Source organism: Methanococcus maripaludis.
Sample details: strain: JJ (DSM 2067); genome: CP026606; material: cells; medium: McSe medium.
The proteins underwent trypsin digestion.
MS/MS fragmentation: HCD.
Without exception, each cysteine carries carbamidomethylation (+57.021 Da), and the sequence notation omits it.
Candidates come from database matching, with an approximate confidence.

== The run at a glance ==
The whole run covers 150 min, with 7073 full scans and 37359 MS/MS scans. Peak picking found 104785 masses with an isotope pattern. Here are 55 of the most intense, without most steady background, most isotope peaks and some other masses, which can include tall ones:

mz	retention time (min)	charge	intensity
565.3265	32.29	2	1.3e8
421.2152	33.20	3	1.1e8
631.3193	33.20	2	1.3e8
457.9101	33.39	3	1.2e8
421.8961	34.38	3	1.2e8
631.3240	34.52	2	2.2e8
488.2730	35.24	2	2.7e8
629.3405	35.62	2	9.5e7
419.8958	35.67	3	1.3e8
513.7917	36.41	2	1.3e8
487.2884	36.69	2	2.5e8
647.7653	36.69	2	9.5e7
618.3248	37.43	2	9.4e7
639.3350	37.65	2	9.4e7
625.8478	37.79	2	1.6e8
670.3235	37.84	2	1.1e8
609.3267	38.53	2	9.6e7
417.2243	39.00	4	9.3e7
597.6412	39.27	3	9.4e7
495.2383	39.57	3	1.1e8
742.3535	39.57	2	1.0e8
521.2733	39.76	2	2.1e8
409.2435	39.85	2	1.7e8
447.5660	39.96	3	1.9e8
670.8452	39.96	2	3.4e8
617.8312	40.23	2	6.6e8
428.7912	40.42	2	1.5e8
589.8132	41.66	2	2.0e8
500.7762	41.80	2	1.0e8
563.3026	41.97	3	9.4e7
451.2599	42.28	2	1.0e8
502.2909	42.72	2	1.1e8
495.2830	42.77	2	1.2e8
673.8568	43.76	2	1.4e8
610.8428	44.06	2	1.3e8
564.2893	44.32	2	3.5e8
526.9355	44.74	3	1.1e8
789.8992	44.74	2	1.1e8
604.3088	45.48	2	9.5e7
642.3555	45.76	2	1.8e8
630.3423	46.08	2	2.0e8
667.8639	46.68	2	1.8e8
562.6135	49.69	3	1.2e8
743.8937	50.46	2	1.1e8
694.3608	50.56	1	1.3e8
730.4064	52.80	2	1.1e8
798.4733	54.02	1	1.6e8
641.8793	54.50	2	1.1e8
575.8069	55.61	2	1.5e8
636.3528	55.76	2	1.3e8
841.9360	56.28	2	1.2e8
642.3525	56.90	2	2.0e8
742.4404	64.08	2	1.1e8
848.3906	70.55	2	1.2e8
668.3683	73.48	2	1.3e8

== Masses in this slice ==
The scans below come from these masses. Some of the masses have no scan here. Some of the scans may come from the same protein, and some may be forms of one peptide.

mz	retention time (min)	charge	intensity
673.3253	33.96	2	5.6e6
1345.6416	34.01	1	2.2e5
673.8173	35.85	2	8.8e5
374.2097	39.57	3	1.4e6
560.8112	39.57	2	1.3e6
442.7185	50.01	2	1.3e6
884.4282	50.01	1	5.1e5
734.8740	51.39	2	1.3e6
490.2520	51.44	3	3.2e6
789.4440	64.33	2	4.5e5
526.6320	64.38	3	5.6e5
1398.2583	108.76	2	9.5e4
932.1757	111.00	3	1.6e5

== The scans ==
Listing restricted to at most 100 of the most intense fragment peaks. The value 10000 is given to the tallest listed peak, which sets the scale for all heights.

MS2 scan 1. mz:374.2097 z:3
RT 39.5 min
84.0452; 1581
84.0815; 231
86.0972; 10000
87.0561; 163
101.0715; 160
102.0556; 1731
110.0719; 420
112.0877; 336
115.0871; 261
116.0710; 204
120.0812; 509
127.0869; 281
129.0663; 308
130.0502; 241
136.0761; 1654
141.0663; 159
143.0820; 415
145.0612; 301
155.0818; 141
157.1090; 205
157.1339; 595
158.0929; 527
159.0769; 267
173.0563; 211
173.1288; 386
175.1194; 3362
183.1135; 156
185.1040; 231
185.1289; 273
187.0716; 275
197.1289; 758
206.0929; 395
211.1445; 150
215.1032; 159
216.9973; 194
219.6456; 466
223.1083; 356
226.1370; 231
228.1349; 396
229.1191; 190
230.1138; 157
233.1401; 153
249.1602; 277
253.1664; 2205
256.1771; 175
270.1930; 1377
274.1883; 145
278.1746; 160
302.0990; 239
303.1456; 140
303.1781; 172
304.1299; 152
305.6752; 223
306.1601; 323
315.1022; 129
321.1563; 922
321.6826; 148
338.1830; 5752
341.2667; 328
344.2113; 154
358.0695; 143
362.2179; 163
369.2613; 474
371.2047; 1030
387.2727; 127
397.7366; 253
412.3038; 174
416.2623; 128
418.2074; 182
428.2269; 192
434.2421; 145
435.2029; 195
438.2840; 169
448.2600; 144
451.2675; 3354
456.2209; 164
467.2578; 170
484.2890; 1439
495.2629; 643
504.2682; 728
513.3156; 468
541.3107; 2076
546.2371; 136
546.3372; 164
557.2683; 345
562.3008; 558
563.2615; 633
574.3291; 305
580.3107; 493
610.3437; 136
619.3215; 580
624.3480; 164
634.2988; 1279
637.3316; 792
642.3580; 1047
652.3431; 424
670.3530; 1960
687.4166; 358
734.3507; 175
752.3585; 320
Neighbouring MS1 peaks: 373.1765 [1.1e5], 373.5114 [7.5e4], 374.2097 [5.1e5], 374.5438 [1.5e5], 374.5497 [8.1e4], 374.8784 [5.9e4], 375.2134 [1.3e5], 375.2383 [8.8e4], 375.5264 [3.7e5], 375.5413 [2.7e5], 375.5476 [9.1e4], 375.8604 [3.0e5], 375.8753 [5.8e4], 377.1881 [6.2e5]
Peptide candidates:
1. IRVN[Deamidated]GEIYR: 99%
Source protein: UvrABC system protein A (uvrA, A0A2L1C8I6)
Interpreted peaks:
175.1194  y1
338.1830  y2
451.2675  y3
226.1370  y3++
580.3107  y4
637.3316  y5
752.3585  y6
504.2682  y8++
270.1930  b2
369.2613  b3
484.2890  b4
541.3107  b5
670.3530  b6
157.1090  y1-H2O
158.0929  y1-NH3
321.1563  y2-NH3
434.2421  y3-NH3
562.3008  y4-H2O
619.3215  y5-H2O
734.3507  y6-H2O
495.2629  y8-H2O++
253.1664  b2-NH3
127.0869  b2-NH3++
467.2578  b4-NH3
652.3431  b6-H2O
341.2667  a3
513.3156  a5
642.3580  a6
145.0612  internal-N[Deamidated]G-CO
159.0769  internal-GE-CO
173.0563  internal-N[Deamidated]G
187.0716  internal-GE
215.1032  internal-VN[Deamidated]
256.1771  internal-RV
302.0990  internal-N[Deamidated]GE
371.2047  internal-RVN[Deamidated]
428.2269  internal-RVN[Deamidated]G
84.0452  immonium E-H2O
86.0972  immonium L/I
102.0556  immonium E
112.0877  immonium R-NH3
136.0761  immonium Y

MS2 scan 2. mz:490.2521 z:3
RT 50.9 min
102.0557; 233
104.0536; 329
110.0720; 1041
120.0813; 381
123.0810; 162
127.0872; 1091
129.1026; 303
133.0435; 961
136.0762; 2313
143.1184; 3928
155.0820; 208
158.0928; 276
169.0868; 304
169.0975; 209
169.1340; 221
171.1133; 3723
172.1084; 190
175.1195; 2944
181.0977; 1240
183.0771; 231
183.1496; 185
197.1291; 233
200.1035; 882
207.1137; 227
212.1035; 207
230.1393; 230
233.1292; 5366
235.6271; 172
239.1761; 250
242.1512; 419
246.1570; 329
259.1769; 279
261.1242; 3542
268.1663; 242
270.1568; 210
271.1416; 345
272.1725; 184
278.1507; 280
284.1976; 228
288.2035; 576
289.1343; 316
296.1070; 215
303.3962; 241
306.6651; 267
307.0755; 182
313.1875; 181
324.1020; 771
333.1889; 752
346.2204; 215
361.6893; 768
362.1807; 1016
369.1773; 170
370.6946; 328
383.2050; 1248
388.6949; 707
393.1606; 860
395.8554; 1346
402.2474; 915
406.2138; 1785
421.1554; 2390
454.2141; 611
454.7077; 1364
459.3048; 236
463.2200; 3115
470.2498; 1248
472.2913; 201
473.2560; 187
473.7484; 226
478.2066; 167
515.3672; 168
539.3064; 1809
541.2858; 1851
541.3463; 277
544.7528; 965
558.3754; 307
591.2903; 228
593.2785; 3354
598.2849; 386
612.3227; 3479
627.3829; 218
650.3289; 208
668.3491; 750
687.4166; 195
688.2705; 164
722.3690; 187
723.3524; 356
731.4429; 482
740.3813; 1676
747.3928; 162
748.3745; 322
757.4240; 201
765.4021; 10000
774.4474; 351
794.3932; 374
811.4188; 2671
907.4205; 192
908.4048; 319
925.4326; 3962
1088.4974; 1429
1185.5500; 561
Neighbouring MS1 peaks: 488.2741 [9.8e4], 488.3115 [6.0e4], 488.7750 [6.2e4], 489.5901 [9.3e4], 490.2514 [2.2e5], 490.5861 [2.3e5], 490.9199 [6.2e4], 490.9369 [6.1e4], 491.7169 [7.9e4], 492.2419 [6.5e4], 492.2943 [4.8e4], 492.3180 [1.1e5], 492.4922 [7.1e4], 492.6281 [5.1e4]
Peptide candidates:
1. IGIPYCPEHNIR: 99%
Source protein: UvrABC system protein A (uvrA, A0A2L1C8I6)
Interpreted peaks:
175.1195  y1
288.2035  y2
402.2474  y3
539.3064  y4
270.1568  y4++
668.3491  y5
765.4021  y6
383.2050  y6++
925.4326  y7
463.2200  y7++
1088.4974  y8
544.7528  y8++
1185.5500  y9
593.2785  y9++
395.8554  y9+++
171.1133  b2
284.1976  b3
158.0928  y1-NH3
747.3928  y6-H2O
748.3745  y6-NH3
907.4205  y7-H2O
908.4048  y7-NH3
454.2141  y7-H2O++
454.7077  y7-NH3++
143.1184  a2
233.1292  internal-PY-CO
261.1242  internal-PY
268.1663  internal-GIP
296.1070  internal-YC-CO
324.1020  internal-YC
421.1554  internal-PYC
478.2066  internal-PEHN
591.2903  internal-PEHNI
102.0557  immonium E
110.0720  immonium H
133.0435  immonium C(cam)
136.0762  immonium Y

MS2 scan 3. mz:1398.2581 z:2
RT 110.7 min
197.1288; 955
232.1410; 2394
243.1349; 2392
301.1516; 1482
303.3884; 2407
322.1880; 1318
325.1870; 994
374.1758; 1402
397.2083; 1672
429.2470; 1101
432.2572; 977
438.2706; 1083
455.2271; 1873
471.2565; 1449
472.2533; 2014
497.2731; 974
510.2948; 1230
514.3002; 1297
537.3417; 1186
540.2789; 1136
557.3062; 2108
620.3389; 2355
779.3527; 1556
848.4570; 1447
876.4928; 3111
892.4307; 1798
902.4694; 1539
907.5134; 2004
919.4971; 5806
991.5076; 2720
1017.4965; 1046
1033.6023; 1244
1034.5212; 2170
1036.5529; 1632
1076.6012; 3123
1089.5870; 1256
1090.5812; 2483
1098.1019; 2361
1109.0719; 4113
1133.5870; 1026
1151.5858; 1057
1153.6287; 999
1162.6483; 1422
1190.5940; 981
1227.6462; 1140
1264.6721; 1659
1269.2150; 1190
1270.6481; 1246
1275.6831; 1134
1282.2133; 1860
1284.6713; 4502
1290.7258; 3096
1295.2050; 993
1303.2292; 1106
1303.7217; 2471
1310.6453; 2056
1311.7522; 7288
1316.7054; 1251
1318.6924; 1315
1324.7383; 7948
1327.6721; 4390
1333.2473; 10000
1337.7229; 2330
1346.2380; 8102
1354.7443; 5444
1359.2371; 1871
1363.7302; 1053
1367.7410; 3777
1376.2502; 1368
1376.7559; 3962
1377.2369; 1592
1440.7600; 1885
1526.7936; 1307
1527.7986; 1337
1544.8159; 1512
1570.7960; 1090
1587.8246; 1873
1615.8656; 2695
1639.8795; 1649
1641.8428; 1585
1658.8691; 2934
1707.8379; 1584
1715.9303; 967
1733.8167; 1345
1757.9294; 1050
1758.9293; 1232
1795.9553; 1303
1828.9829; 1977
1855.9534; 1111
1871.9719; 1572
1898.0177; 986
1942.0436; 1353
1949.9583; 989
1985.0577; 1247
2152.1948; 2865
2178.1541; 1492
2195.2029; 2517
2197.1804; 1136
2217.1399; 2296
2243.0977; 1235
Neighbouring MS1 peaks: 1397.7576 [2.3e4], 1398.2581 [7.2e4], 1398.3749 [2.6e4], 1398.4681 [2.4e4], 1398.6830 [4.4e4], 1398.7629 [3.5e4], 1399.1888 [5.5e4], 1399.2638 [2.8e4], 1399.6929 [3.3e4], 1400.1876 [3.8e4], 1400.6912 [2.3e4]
Peptide candidates:
1. LATQ[Deamidated]IGSNLTGVLYVLDEPSIGLHQR: 75%
2. LATQIGSN[Deamidated]LTGVLYVLDEPSIGLHQR: 10%
3. another sequence or form: 15%
Source protein: UvrABC system protein A (uvrA, A0A2L1C8I6)
Interpreted peaks, assuming the first:
907.5134  y8
1036.5529  y9
1151.5858  y10
1264.6721  y11
1363.7302  y12
1526.7936  y13
1639.8795  y14
1795.9553  y16
397.2083  b4-H2O
510.2948  b5-H2O
1871.9719  b18-NH3
1527.7986  y13 iso1

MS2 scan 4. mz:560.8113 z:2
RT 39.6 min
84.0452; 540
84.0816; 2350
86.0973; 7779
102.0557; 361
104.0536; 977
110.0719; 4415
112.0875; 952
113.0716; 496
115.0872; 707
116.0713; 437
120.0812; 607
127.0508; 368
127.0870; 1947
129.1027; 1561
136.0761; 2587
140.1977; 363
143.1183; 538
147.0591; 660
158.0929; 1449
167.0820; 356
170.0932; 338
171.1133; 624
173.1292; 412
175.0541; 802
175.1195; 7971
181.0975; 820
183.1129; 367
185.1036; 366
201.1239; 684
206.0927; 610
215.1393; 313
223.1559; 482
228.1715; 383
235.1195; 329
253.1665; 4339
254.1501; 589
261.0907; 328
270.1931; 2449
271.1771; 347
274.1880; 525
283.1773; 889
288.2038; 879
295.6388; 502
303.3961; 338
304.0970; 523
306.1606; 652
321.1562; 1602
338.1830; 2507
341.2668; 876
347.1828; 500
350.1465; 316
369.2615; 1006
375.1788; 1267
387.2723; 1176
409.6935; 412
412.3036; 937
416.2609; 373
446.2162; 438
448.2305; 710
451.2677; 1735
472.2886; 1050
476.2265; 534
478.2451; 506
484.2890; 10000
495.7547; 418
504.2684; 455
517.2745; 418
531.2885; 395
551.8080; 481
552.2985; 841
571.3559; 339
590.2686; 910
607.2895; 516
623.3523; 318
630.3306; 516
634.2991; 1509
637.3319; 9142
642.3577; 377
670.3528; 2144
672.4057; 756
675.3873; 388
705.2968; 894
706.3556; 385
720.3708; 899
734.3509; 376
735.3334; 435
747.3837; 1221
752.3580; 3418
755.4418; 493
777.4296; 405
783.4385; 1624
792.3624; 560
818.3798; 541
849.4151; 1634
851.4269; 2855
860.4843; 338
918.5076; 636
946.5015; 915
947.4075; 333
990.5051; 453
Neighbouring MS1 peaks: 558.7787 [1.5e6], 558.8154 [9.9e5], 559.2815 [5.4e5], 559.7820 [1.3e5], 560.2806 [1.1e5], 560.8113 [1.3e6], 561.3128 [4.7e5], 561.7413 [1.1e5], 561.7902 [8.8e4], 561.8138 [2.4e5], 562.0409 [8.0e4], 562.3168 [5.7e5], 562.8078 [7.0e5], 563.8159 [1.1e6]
Same neutral mass as scan 1, at another charge and at about the same time. Recurring here: scan 1's b4, b6, y1, y2, y3, y5, y6 and y8++.
Peptide candidates:
1. IRVN[Deamidated]GEIYR: 99%
Source protein: UvrABC system protein A (uvrA, A0A2L1C8I6)
Interpreted peaks:
175.1195  y1
338.1830  y2
451.2677  y3
637.3319  y5
752.3580  y6
851.4269  y7
504.2684  y8++
270.1931  b2
369.2615  b3
484.2890  b4
670.3528  b6
783.4385  b7
946.5015  b8
158.0929  y1-NH3
321.1562  y2-NH3
734.3509  y6-H2O
735.3334  y6-NH3
990.5051  y8-NH3
495.7547  y8-NH3++
253.1665  b2-NH3
341.2668  a3
642.3577  a6
755.4418  a7
918.5076  a8
551.8080  p-H2O++
552.2985  p-NH3++
84.0452  immonium E-H2O
86.0973  immonium L/I
102.0557  immonium E
112.0875  immonium R-NH3
136.0761  immonium Y

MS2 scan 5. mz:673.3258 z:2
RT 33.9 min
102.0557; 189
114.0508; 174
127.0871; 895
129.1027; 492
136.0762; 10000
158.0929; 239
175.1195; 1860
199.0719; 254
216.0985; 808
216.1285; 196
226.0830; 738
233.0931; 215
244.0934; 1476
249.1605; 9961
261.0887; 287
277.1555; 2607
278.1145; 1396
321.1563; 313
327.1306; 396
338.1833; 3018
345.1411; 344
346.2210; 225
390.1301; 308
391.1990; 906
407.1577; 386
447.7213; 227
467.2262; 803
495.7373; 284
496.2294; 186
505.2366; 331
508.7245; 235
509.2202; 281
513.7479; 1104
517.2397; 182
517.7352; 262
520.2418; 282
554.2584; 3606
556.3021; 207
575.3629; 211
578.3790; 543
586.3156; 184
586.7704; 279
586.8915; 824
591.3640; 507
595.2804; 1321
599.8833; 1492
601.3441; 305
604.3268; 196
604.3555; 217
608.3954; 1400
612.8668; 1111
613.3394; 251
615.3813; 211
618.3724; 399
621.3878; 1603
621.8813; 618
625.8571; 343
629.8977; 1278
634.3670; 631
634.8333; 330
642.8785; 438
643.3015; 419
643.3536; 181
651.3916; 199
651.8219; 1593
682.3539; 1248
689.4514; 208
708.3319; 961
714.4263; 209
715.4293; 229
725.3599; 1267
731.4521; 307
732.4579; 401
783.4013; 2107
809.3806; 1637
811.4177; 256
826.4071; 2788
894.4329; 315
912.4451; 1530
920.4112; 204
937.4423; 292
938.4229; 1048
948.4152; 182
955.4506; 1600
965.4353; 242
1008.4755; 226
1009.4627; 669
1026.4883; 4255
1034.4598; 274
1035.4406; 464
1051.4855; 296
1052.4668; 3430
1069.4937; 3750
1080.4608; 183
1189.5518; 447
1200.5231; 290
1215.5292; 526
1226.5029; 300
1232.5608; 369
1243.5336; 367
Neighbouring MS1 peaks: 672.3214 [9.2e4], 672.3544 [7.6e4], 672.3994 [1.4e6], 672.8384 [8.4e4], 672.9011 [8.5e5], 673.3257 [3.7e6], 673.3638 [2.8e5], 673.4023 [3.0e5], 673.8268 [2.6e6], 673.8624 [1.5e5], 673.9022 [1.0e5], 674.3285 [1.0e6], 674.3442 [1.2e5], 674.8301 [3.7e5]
Peptide candidates:
1. LYNETK[Carbamyl]SEYR: 90%
Source protein: UvrABC system protein A (uvrA, A0A2L1C8I6)
Interpreted peaks:
175.1195  y1
338.1833  y2
467.2262  y3
554.2584  y4
725.3599  y5
826.4071  y6
955.4506  y7
1069.4937  y8
1232.5608  y9
277.1555  b2
391.1990  b3
520.2418  b4
1008.4755  b8
158.0929  y1-NH3
321.1563  y2-NH3
708.3319  y5-NH3
809.3806  y6-NH3
937.4423  y7-H2O
938.4229  y7-NH3
1051.4855  y8-H2O
1052.4668  y8-NH3
1215.5292  y9-NH3
249.1605  a2
216.0985  internal-NE-CO
226.0830  internal-NE-H2O
244.0934  internal-NE
278.1145  internal-YN
327.1306  internal-NET-H2O
345.1411  internal-NET
407.1577  internal-YNE
102.0557  immonium E
136.0762  immonium Y

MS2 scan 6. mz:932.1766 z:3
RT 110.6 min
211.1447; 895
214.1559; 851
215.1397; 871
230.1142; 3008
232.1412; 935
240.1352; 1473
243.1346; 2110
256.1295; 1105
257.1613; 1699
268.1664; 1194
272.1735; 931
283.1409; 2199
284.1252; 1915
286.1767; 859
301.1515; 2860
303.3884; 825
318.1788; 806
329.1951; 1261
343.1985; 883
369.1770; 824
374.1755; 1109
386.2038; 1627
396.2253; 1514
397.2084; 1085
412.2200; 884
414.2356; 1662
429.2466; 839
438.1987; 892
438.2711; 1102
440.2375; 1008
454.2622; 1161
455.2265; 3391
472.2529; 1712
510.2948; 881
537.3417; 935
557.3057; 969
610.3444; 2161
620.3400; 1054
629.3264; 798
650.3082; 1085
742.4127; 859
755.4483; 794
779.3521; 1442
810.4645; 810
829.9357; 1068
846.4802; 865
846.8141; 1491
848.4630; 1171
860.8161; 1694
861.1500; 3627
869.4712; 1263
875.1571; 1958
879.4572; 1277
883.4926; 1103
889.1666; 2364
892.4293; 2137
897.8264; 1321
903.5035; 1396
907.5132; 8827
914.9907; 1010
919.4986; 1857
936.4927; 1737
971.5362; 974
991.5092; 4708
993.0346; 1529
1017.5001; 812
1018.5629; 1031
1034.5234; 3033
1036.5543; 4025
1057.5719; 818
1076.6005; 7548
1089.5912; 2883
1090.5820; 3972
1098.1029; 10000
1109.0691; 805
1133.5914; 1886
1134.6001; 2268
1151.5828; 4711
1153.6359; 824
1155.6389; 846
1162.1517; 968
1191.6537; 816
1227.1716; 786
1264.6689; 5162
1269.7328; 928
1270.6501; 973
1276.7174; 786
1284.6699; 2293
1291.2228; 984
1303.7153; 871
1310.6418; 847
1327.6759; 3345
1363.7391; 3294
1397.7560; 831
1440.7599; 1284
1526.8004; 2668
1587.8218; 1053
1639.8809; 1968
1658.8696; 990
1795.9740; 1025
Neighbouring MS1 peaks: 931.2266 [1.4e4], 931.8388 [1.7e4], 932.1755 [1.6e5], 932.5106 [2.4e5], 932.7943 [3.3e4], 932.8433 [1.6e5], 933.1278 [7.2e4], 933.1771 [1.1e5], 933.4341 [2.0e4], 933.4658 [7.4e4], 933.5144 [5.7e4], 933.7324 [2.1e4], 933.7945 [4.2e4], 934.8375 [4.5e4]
Peptide candidates:
1. LATQIGSNLTGVLYVLDEPSIGLHQR: 99%
Source protein: UvrABC system protein A (uvrA, A0A2L1C8I6)
Interpreted peaks:
440.2375  y3
610.3444  y5
810.4645  y7
907.5132  y8
454.2622  y8++
1036.5543  y9
1151.5828  y10
1264.6689  y11
1363.7391  y12
1526.8004  y13
1639.8809  y14
1795.9740  y16
1134.6001  y21++
286.1767  b3
414.2356  b4
1155.6389  b12
268.1664  b3-H2O
396.2253  b4-H2O
397.2084  b4-NH3
510.2948  b5-NH3
1397.7560  p++
283.1409  internal-ATQ-H2O
301.1515  internal-ATQ
343.1985  internal-TQI
386.2038  internal-QIGS

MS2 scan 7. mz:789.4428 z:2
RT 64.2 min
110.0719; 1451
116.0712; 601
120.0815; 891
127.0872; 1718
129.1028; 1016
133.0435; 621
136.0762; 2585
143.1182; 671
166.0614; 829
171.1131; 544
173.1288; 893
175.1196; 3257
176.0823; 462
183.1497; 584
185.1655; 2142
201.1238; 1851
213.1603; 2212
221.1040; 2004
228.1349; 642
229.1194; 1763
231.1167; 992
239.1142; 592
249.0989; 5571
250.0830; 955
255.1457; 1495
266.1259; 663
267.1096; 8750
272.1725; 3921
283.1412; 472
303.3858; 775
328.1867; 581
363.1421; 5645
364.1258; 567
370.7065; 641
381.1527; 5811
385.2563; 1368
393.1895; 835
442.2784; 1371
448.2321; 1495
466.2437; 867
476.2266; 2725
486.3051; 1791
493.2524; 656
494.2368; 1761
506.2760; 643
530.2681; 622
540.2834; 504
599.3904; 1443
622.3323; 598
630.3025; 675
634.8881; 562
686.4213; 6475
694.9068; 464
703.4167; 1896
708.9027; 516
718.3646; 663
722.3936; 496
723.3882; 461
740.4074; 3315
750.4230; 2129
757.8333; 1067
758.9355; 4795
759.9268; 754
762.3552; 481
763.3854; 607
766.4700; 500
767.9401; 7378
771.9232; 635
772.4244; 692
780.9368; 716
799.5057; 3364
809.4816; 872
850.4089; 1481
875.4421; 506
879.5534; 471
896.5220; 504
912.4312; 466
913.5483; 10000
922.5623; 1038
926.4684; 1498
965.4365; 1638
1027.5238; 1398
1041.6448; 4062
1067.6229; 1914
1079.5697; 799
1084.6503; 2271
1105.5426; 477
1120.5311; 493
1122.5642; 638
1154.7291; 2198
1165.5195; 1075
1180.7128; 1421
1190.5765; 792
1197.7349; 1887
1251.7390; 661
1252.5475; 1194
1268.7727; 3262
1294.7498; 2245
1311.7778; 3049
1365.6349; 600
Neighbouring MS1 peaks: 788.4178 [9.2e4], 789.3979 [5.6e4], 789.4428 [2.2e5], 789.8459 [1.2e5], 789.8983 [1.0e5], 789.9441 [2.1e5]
Peptide candidates:
1. EHNLK[Carbamyl]NISLTLPR: 90%
Source protein: UvrABC system protein A (uvrA, A0A2L1C8I6)
Interpreted peaks:
175.1196  y1
272.1725  y2
385.2563  y3
486.3051  y4
599.3904  y5
686.4213  y6
799.5057  y7
913.5483  y8
1084.6503  y9
1197.7349  y10
1311.7778  y11
267.1096  b2
381.1527  b3
494.2368  b4
255.1457  y2-NH3
896.5220  y8-NH3
1067.6229  y9-NH3
1180.7128  y10-NH3
1294.7498  y11-NH3
249.0989  b2-H2O
363.1421  b3-H2O
364.1258  b3-NH3
476.2266  b4-H2O
762.3552  b6-NH3
875.4421  b7-NH3
239.1142  a2
466.2437  a4
780.9368  p-NH3++
173.1288  internal-IS-CO
201.1238  internal-IS
228.1349  internal-NL
110.0719  immonium H

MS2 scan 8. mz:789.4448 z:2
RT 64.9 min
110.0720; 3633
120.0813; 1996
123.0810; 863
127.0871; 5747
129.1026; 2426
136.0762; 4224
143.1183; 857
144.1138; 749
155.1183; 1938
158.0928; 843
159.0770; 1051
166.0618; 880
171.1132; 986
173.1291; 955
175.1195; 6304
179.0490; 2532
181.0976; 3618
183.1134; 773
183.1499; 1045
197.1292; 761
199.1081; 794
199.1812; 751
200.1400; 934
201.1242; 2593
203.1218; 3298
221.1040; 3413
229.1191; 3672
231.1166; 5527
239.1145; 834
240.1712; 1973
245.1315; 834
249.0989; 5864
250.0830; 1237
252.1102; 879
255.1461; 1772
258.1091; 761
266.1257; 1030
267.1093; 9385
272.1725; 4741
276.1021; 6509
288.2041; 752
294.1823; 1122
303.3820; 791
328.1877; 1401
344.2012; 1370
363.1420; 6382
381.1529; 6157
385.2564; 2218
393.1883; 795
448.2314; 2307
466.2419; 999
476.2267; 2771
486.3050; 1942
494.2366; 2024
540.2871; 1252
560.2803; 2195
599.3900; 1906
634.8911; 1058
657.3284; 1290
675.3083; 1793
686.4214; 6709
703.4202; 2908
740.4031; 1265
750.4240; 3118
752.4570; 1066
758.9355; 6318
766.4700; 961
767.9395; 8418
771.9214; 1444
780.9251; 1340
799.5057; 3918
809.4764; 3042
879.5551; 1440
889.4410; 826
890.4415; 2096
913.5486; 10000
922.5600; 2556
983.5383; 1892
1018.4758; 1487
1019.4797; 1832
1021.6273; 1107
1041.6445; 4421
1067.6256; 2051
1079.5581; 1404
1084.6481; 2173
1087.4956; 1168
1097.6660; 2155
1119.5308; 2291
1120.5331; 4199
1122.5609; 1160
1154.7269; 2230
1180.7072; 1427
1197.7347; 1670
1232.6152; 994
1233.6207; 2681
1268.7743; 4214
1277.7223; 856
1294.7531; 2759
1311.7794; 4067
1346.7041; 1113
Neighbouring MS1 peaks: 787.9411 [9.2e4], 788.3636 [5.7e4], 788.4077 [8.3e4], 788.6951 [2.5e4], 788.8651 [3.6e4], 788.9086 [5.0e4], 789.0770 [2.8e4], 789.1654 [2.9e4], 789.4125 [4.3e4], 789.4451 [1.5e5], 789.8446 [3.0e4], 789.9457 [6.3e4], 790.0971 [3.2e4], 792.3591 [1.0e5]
Same precursor as scan 7. Shared peaks include that scan's y4, y5, y6, y7, y8, y9, y10 and y11.
Peptide candidates:
1. EHNLK[Carbamyl]NISLTLPR: 90%
Source protein: UvrABC system protein A (uvrA, A0A2L1C8I6)
Interpreted peaks:
175.1195  y1
272.1725  y2
385.2564  y3
486.3050  y4
599.3900  y5
686.4214  y6
799.5057  y7
913.5486  y8
1084.6481  y9
1197.7347  y10
1311.7794  y11
267.1093  b2
381.1529  b3
494.2366  b4
158.0928  y1-NH3
255.1461  y2-NH3
1067.6256  y9-NH3
1180.7072  y10-NH3
1294.7531  y11-NH3
249.0989  b2-H2O
363.1420  b3-H2O
476.2267  b4-H2O
239.1145  a2
466.2419  a4
780.9251  p-NH3++
110.0720  immonium H

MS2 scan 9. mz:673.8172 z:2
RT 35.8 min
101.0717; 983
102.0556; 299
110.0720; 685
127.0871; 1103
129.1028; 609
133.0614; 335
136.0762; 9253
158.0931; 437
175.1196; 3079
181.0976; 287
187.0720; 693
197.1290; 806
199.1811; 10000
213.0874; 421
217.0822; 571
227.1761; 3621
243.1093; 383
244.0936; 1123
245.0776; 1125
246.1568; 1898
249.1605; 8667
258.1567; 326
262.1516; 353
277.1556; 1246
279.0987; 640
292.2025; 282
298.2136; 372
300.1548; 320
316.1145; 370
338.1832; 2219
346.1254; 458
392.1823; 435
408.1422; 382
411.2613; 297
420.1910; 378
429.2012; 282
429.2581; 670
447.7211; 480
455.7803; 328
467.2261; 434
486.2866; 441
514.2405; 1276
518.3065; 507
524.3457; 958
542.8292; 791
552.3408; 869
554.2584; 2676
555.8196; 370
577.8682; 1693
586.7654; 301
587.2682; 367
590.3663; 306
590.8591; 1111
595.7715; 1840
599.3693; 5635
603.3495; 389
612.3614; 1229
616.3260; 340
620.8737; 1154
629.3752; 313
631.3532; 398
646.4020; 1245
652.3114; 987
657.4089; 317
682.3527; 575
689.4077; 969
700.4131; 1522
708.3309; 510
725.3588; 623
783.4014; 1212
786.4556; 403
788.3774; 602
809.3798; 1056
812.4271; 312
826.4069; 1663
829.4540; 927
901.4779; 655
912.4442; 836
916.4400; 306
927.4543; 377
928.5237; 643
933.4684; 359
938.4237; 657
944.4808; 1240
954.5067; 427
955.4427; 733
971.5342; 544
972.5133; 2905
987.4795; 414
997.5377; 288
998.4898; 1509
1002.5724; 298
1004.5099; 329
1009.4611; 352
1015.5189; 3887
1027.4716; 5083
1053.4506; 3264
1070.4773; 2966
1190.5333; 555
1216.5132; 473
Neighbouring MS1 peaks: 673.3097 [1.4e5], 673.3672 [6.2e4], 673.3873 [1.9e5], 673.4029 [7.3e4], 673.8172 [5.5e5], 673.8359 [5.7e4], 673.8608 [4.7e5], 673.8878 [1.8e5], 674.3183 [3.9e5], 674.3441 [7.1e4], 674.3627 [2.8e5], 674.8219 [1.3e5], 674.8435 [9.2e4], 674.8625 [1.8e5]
Compared with scan 5, this peptide measures about 0.98 Da heavier. Recurring here: scan 5's b2, y1, y2, y3 and y4. Moved by the same mass: scan 5's y8 to 1070.4773.
Peptide candidates:
1. LYNE[Carboxy]TKSEYR: 85%
2. another sequence or form: 15%
Source protein: UvrABC system protein A (uvrA, A0A2L1C8I6)
Interpreted peaks:
175.1196  y1
338.1832  y2
467.2261  y3
554.2584  y4
682.3527  y5
783.4014  y6
1070.4773  y8
277.1556  b2
586.7654  b9++
158.0931  y1-NH3
938.4237  y7-H2O
1053.4506  y8-NH3
1216.5132  y9-NH3
249.1605  a2
102.0556  immonium E
136.0762  immonium Y
587.2682  b9++ iso1

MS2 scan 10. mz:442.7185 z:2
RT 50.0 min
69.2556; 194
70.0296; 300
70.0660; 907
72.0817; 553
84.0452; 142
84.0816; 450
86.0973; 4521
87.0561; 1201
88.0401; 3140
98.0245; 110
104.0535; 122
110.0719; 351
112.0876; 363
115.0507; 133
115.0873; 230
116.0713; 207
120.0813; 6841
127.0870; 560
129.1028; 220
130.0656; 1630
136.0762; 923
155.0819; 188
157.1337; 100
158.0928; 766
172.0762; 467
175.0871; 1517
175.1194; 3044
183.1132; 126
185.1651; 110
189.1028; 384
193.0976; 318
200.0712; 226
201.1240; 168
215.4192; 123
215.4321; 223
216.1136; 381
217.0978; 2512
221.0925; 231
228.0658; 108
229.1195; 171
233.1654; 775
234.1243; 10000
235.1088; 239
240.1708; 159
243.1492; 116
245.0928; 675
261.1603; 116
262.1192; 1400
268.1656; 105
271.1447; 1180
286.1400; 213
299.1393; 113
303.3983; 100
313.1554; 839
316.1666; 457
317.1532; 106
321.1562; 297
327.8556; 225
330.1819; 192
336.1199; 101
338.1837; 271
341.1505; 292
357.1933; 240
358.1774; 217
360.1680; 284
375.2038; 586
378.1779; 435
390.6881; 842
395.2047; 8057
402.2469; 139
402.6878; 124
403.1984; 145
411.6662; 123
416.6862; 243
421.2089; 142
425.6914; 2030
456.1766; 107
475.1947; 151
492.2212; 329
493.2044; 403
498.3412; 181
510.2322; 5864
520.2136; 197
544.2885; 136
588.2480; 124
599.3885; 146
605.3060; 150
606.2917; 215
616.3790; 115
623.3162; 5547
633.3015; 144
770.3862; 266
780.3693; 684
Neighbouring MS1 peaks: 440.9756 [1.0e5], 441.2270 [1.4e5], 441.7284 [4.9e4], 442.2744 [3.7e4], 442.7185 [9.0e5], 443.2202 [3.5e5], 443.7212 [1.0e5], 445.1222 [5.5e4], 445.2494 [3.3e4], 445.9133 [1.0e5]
Peptide candidates:
1. NFLDGYR: 99%
Source protein: UvrABC system protein A (uvrA, A0A2L1C8I6)
Interpreted peaks:
175.1194  y1
338.1837  y2
395.2047  y3
510.2322  y4
623.3162  y5
770.3862  y6
262.1192  b2
375.2038  b3
158.0928  y1-NH3
321.1562  y2-NH3
378.1779  y3-NH3
492.2212  y4-H2O
493.2044  y4-NH3
605.3060  y5-H2O
606.2917  y5-NH3
245.0928  b2-NH3
357.1933  b3-H2O
358.1774  b3-NH3
87.0561  a1
234.1243  a2
193.0976  internal-GY-CO
201.1240  internal-LD-CO
221.0925  internal-GY
229.1195  internal-LD
233.1654  internal-FL-CO
261.1603  internal-FL
286.1400  internal-LDG
336.1199  internal-DGY
86.0973  immonium L/I
88.0401  immonium D
112.0876  immonium R-NH3
120.0813  immonium F
136.0762  immonium Y

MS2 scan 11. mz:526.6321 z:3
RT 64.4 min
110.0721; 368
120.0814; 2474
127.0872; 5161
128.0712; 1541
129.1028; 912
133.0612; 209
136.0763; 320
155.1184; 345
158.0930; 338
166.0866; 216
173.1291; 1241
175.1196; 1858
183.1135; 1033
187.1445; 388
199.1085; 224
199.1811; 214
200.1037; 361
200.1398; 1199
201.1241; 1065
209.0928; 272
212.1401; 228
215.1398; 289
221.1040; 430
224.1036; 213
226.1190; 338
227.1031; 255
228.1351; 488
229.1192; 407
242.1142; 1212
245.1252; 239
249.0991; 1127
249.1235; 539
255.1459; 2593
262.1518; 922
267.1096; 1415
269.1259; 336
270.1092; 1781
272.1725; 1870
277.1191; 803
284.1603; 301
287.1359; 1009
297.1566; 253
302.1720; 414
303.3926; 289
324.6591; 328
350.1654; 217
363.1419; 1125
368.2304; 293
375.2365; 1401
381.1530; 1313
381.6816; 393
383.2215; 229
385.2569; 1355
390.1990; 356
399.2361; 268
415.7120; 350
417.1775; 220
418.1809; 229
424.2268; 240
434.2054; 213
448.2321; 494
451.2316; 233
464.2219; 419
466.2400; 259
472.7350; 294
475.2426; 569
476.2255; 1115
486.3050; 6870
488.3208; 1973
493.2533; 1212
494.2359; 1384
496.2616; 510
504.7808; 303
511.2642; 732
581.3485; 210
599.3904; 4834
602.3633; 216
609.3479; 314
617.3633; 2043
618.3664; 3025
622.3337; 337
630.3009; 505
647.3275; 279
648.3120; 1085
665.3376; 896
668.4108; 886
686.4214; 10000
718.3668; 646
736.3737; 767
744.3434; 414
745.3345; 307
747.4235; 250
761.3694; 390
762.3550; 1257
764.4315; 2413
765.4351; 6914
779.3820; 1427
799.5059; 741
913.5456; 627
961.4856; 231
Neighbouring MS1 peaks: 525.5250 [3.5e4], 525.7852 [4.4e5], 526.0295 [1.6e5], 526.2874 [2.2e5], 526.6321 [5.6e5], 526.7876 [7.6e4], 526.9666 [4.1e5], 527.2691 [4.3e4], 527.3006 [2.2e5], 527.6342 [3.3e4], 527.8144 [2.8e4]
The same neutral mass as scan 8, at another charge. The peaks in common include that scan's y1, y2, y3, y4, y5, y6, y7 and y8.
Peptide candidates:
1. EHNLK[Carbamyl]NISLTLPR: 90%
Source protein: UvrABC system protein A (uvrA, A0A2L1C8I6)
Interpreted peaks:
175.1196  y1
272.1725  y2
385.2569  y3
486.3050  y4
599.3904  y5
686.4214  y6
799.5059  y7
913.5456  y8
267.1096  b2
381.1530  b3
494.2359  b4
665.3376  b5
779.3820  b6
390.1990  b6++
158.0930  y1-NH3
255.1459  y2-NH3
368.2304  y3-NH3
668.4108  y6-H2O
249.0991  b2-H2O
363.1419  b3-H2O
476.2255  b4-H2O
647.3275  b5-H2O
648.3120  b5-NH3
324.6591  b5-NH3++
761.3694  b6-H2O
762.3550  b6-NH3
381.6816  b6-NH3++
961.4856  b8-H2O
466.2400  a4
173.1291  internal-IS-CO
183.1135  internal-IS-H2O
187.1445  internal-LT-CO
200.1398  internal-NL-CO
201.1241  internal-IS
215.1398  internal-LT
228.1351  internal-NL
284.1603  internal-SLT-H2O
302.1720  internal-SLT
399.2361  internal-NLK[Carbamyl]
110.0721  immonium H

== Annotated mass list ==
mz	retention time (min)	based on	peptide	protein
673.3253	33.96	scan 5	LYNETK[Carbamyl]SEYR	uvrA
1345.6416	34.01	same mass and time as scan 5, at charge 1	LYNETK[Carbamyl]SEYR	uvrA
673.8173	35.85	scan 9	LYNE[Carboxy]TKSEYR	uvrA
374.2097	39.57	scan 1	IRVN[Deamidated]GEIYR	uvrA
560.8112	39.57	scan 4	IRVN[Deamidated]GEIYR	uvrA
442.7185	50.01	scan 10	NFLDGYR	uvrA
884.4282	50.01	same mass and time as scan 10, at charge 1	NFLDGYR	uvrA
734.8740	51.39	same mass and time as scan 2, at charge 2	IGIPYCPEHNIR	uvrA
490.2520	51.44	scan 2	IGIPYCPEHNIR	uvrA
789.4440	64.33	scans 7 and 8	EHNLK[Carbamyl]NISLTLPR	uvrA
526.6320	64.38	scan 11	EHNLK[Carbamyl]NISLTLPR	uvrA
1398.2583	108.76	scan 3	LATQ[Deamidated]IGSNLTGVLYVLDEPSIGLHQR (uncertain)	uvrA
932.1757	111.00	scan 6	LATQIGSNLTGVLYVLDEPSIGLHQR	uvrA

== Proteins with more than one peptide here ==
- Scans 1, 2, 3, 4, 5, 6, 7, 8, 9, 10 and 11: 6 peptides of UvrABC system protein A (uvrA, A0A2L1C8I6). These scans cover residues 14-26, 118-129, 179-187, 313-319, 386-395 and 499-524 of its 954 residues.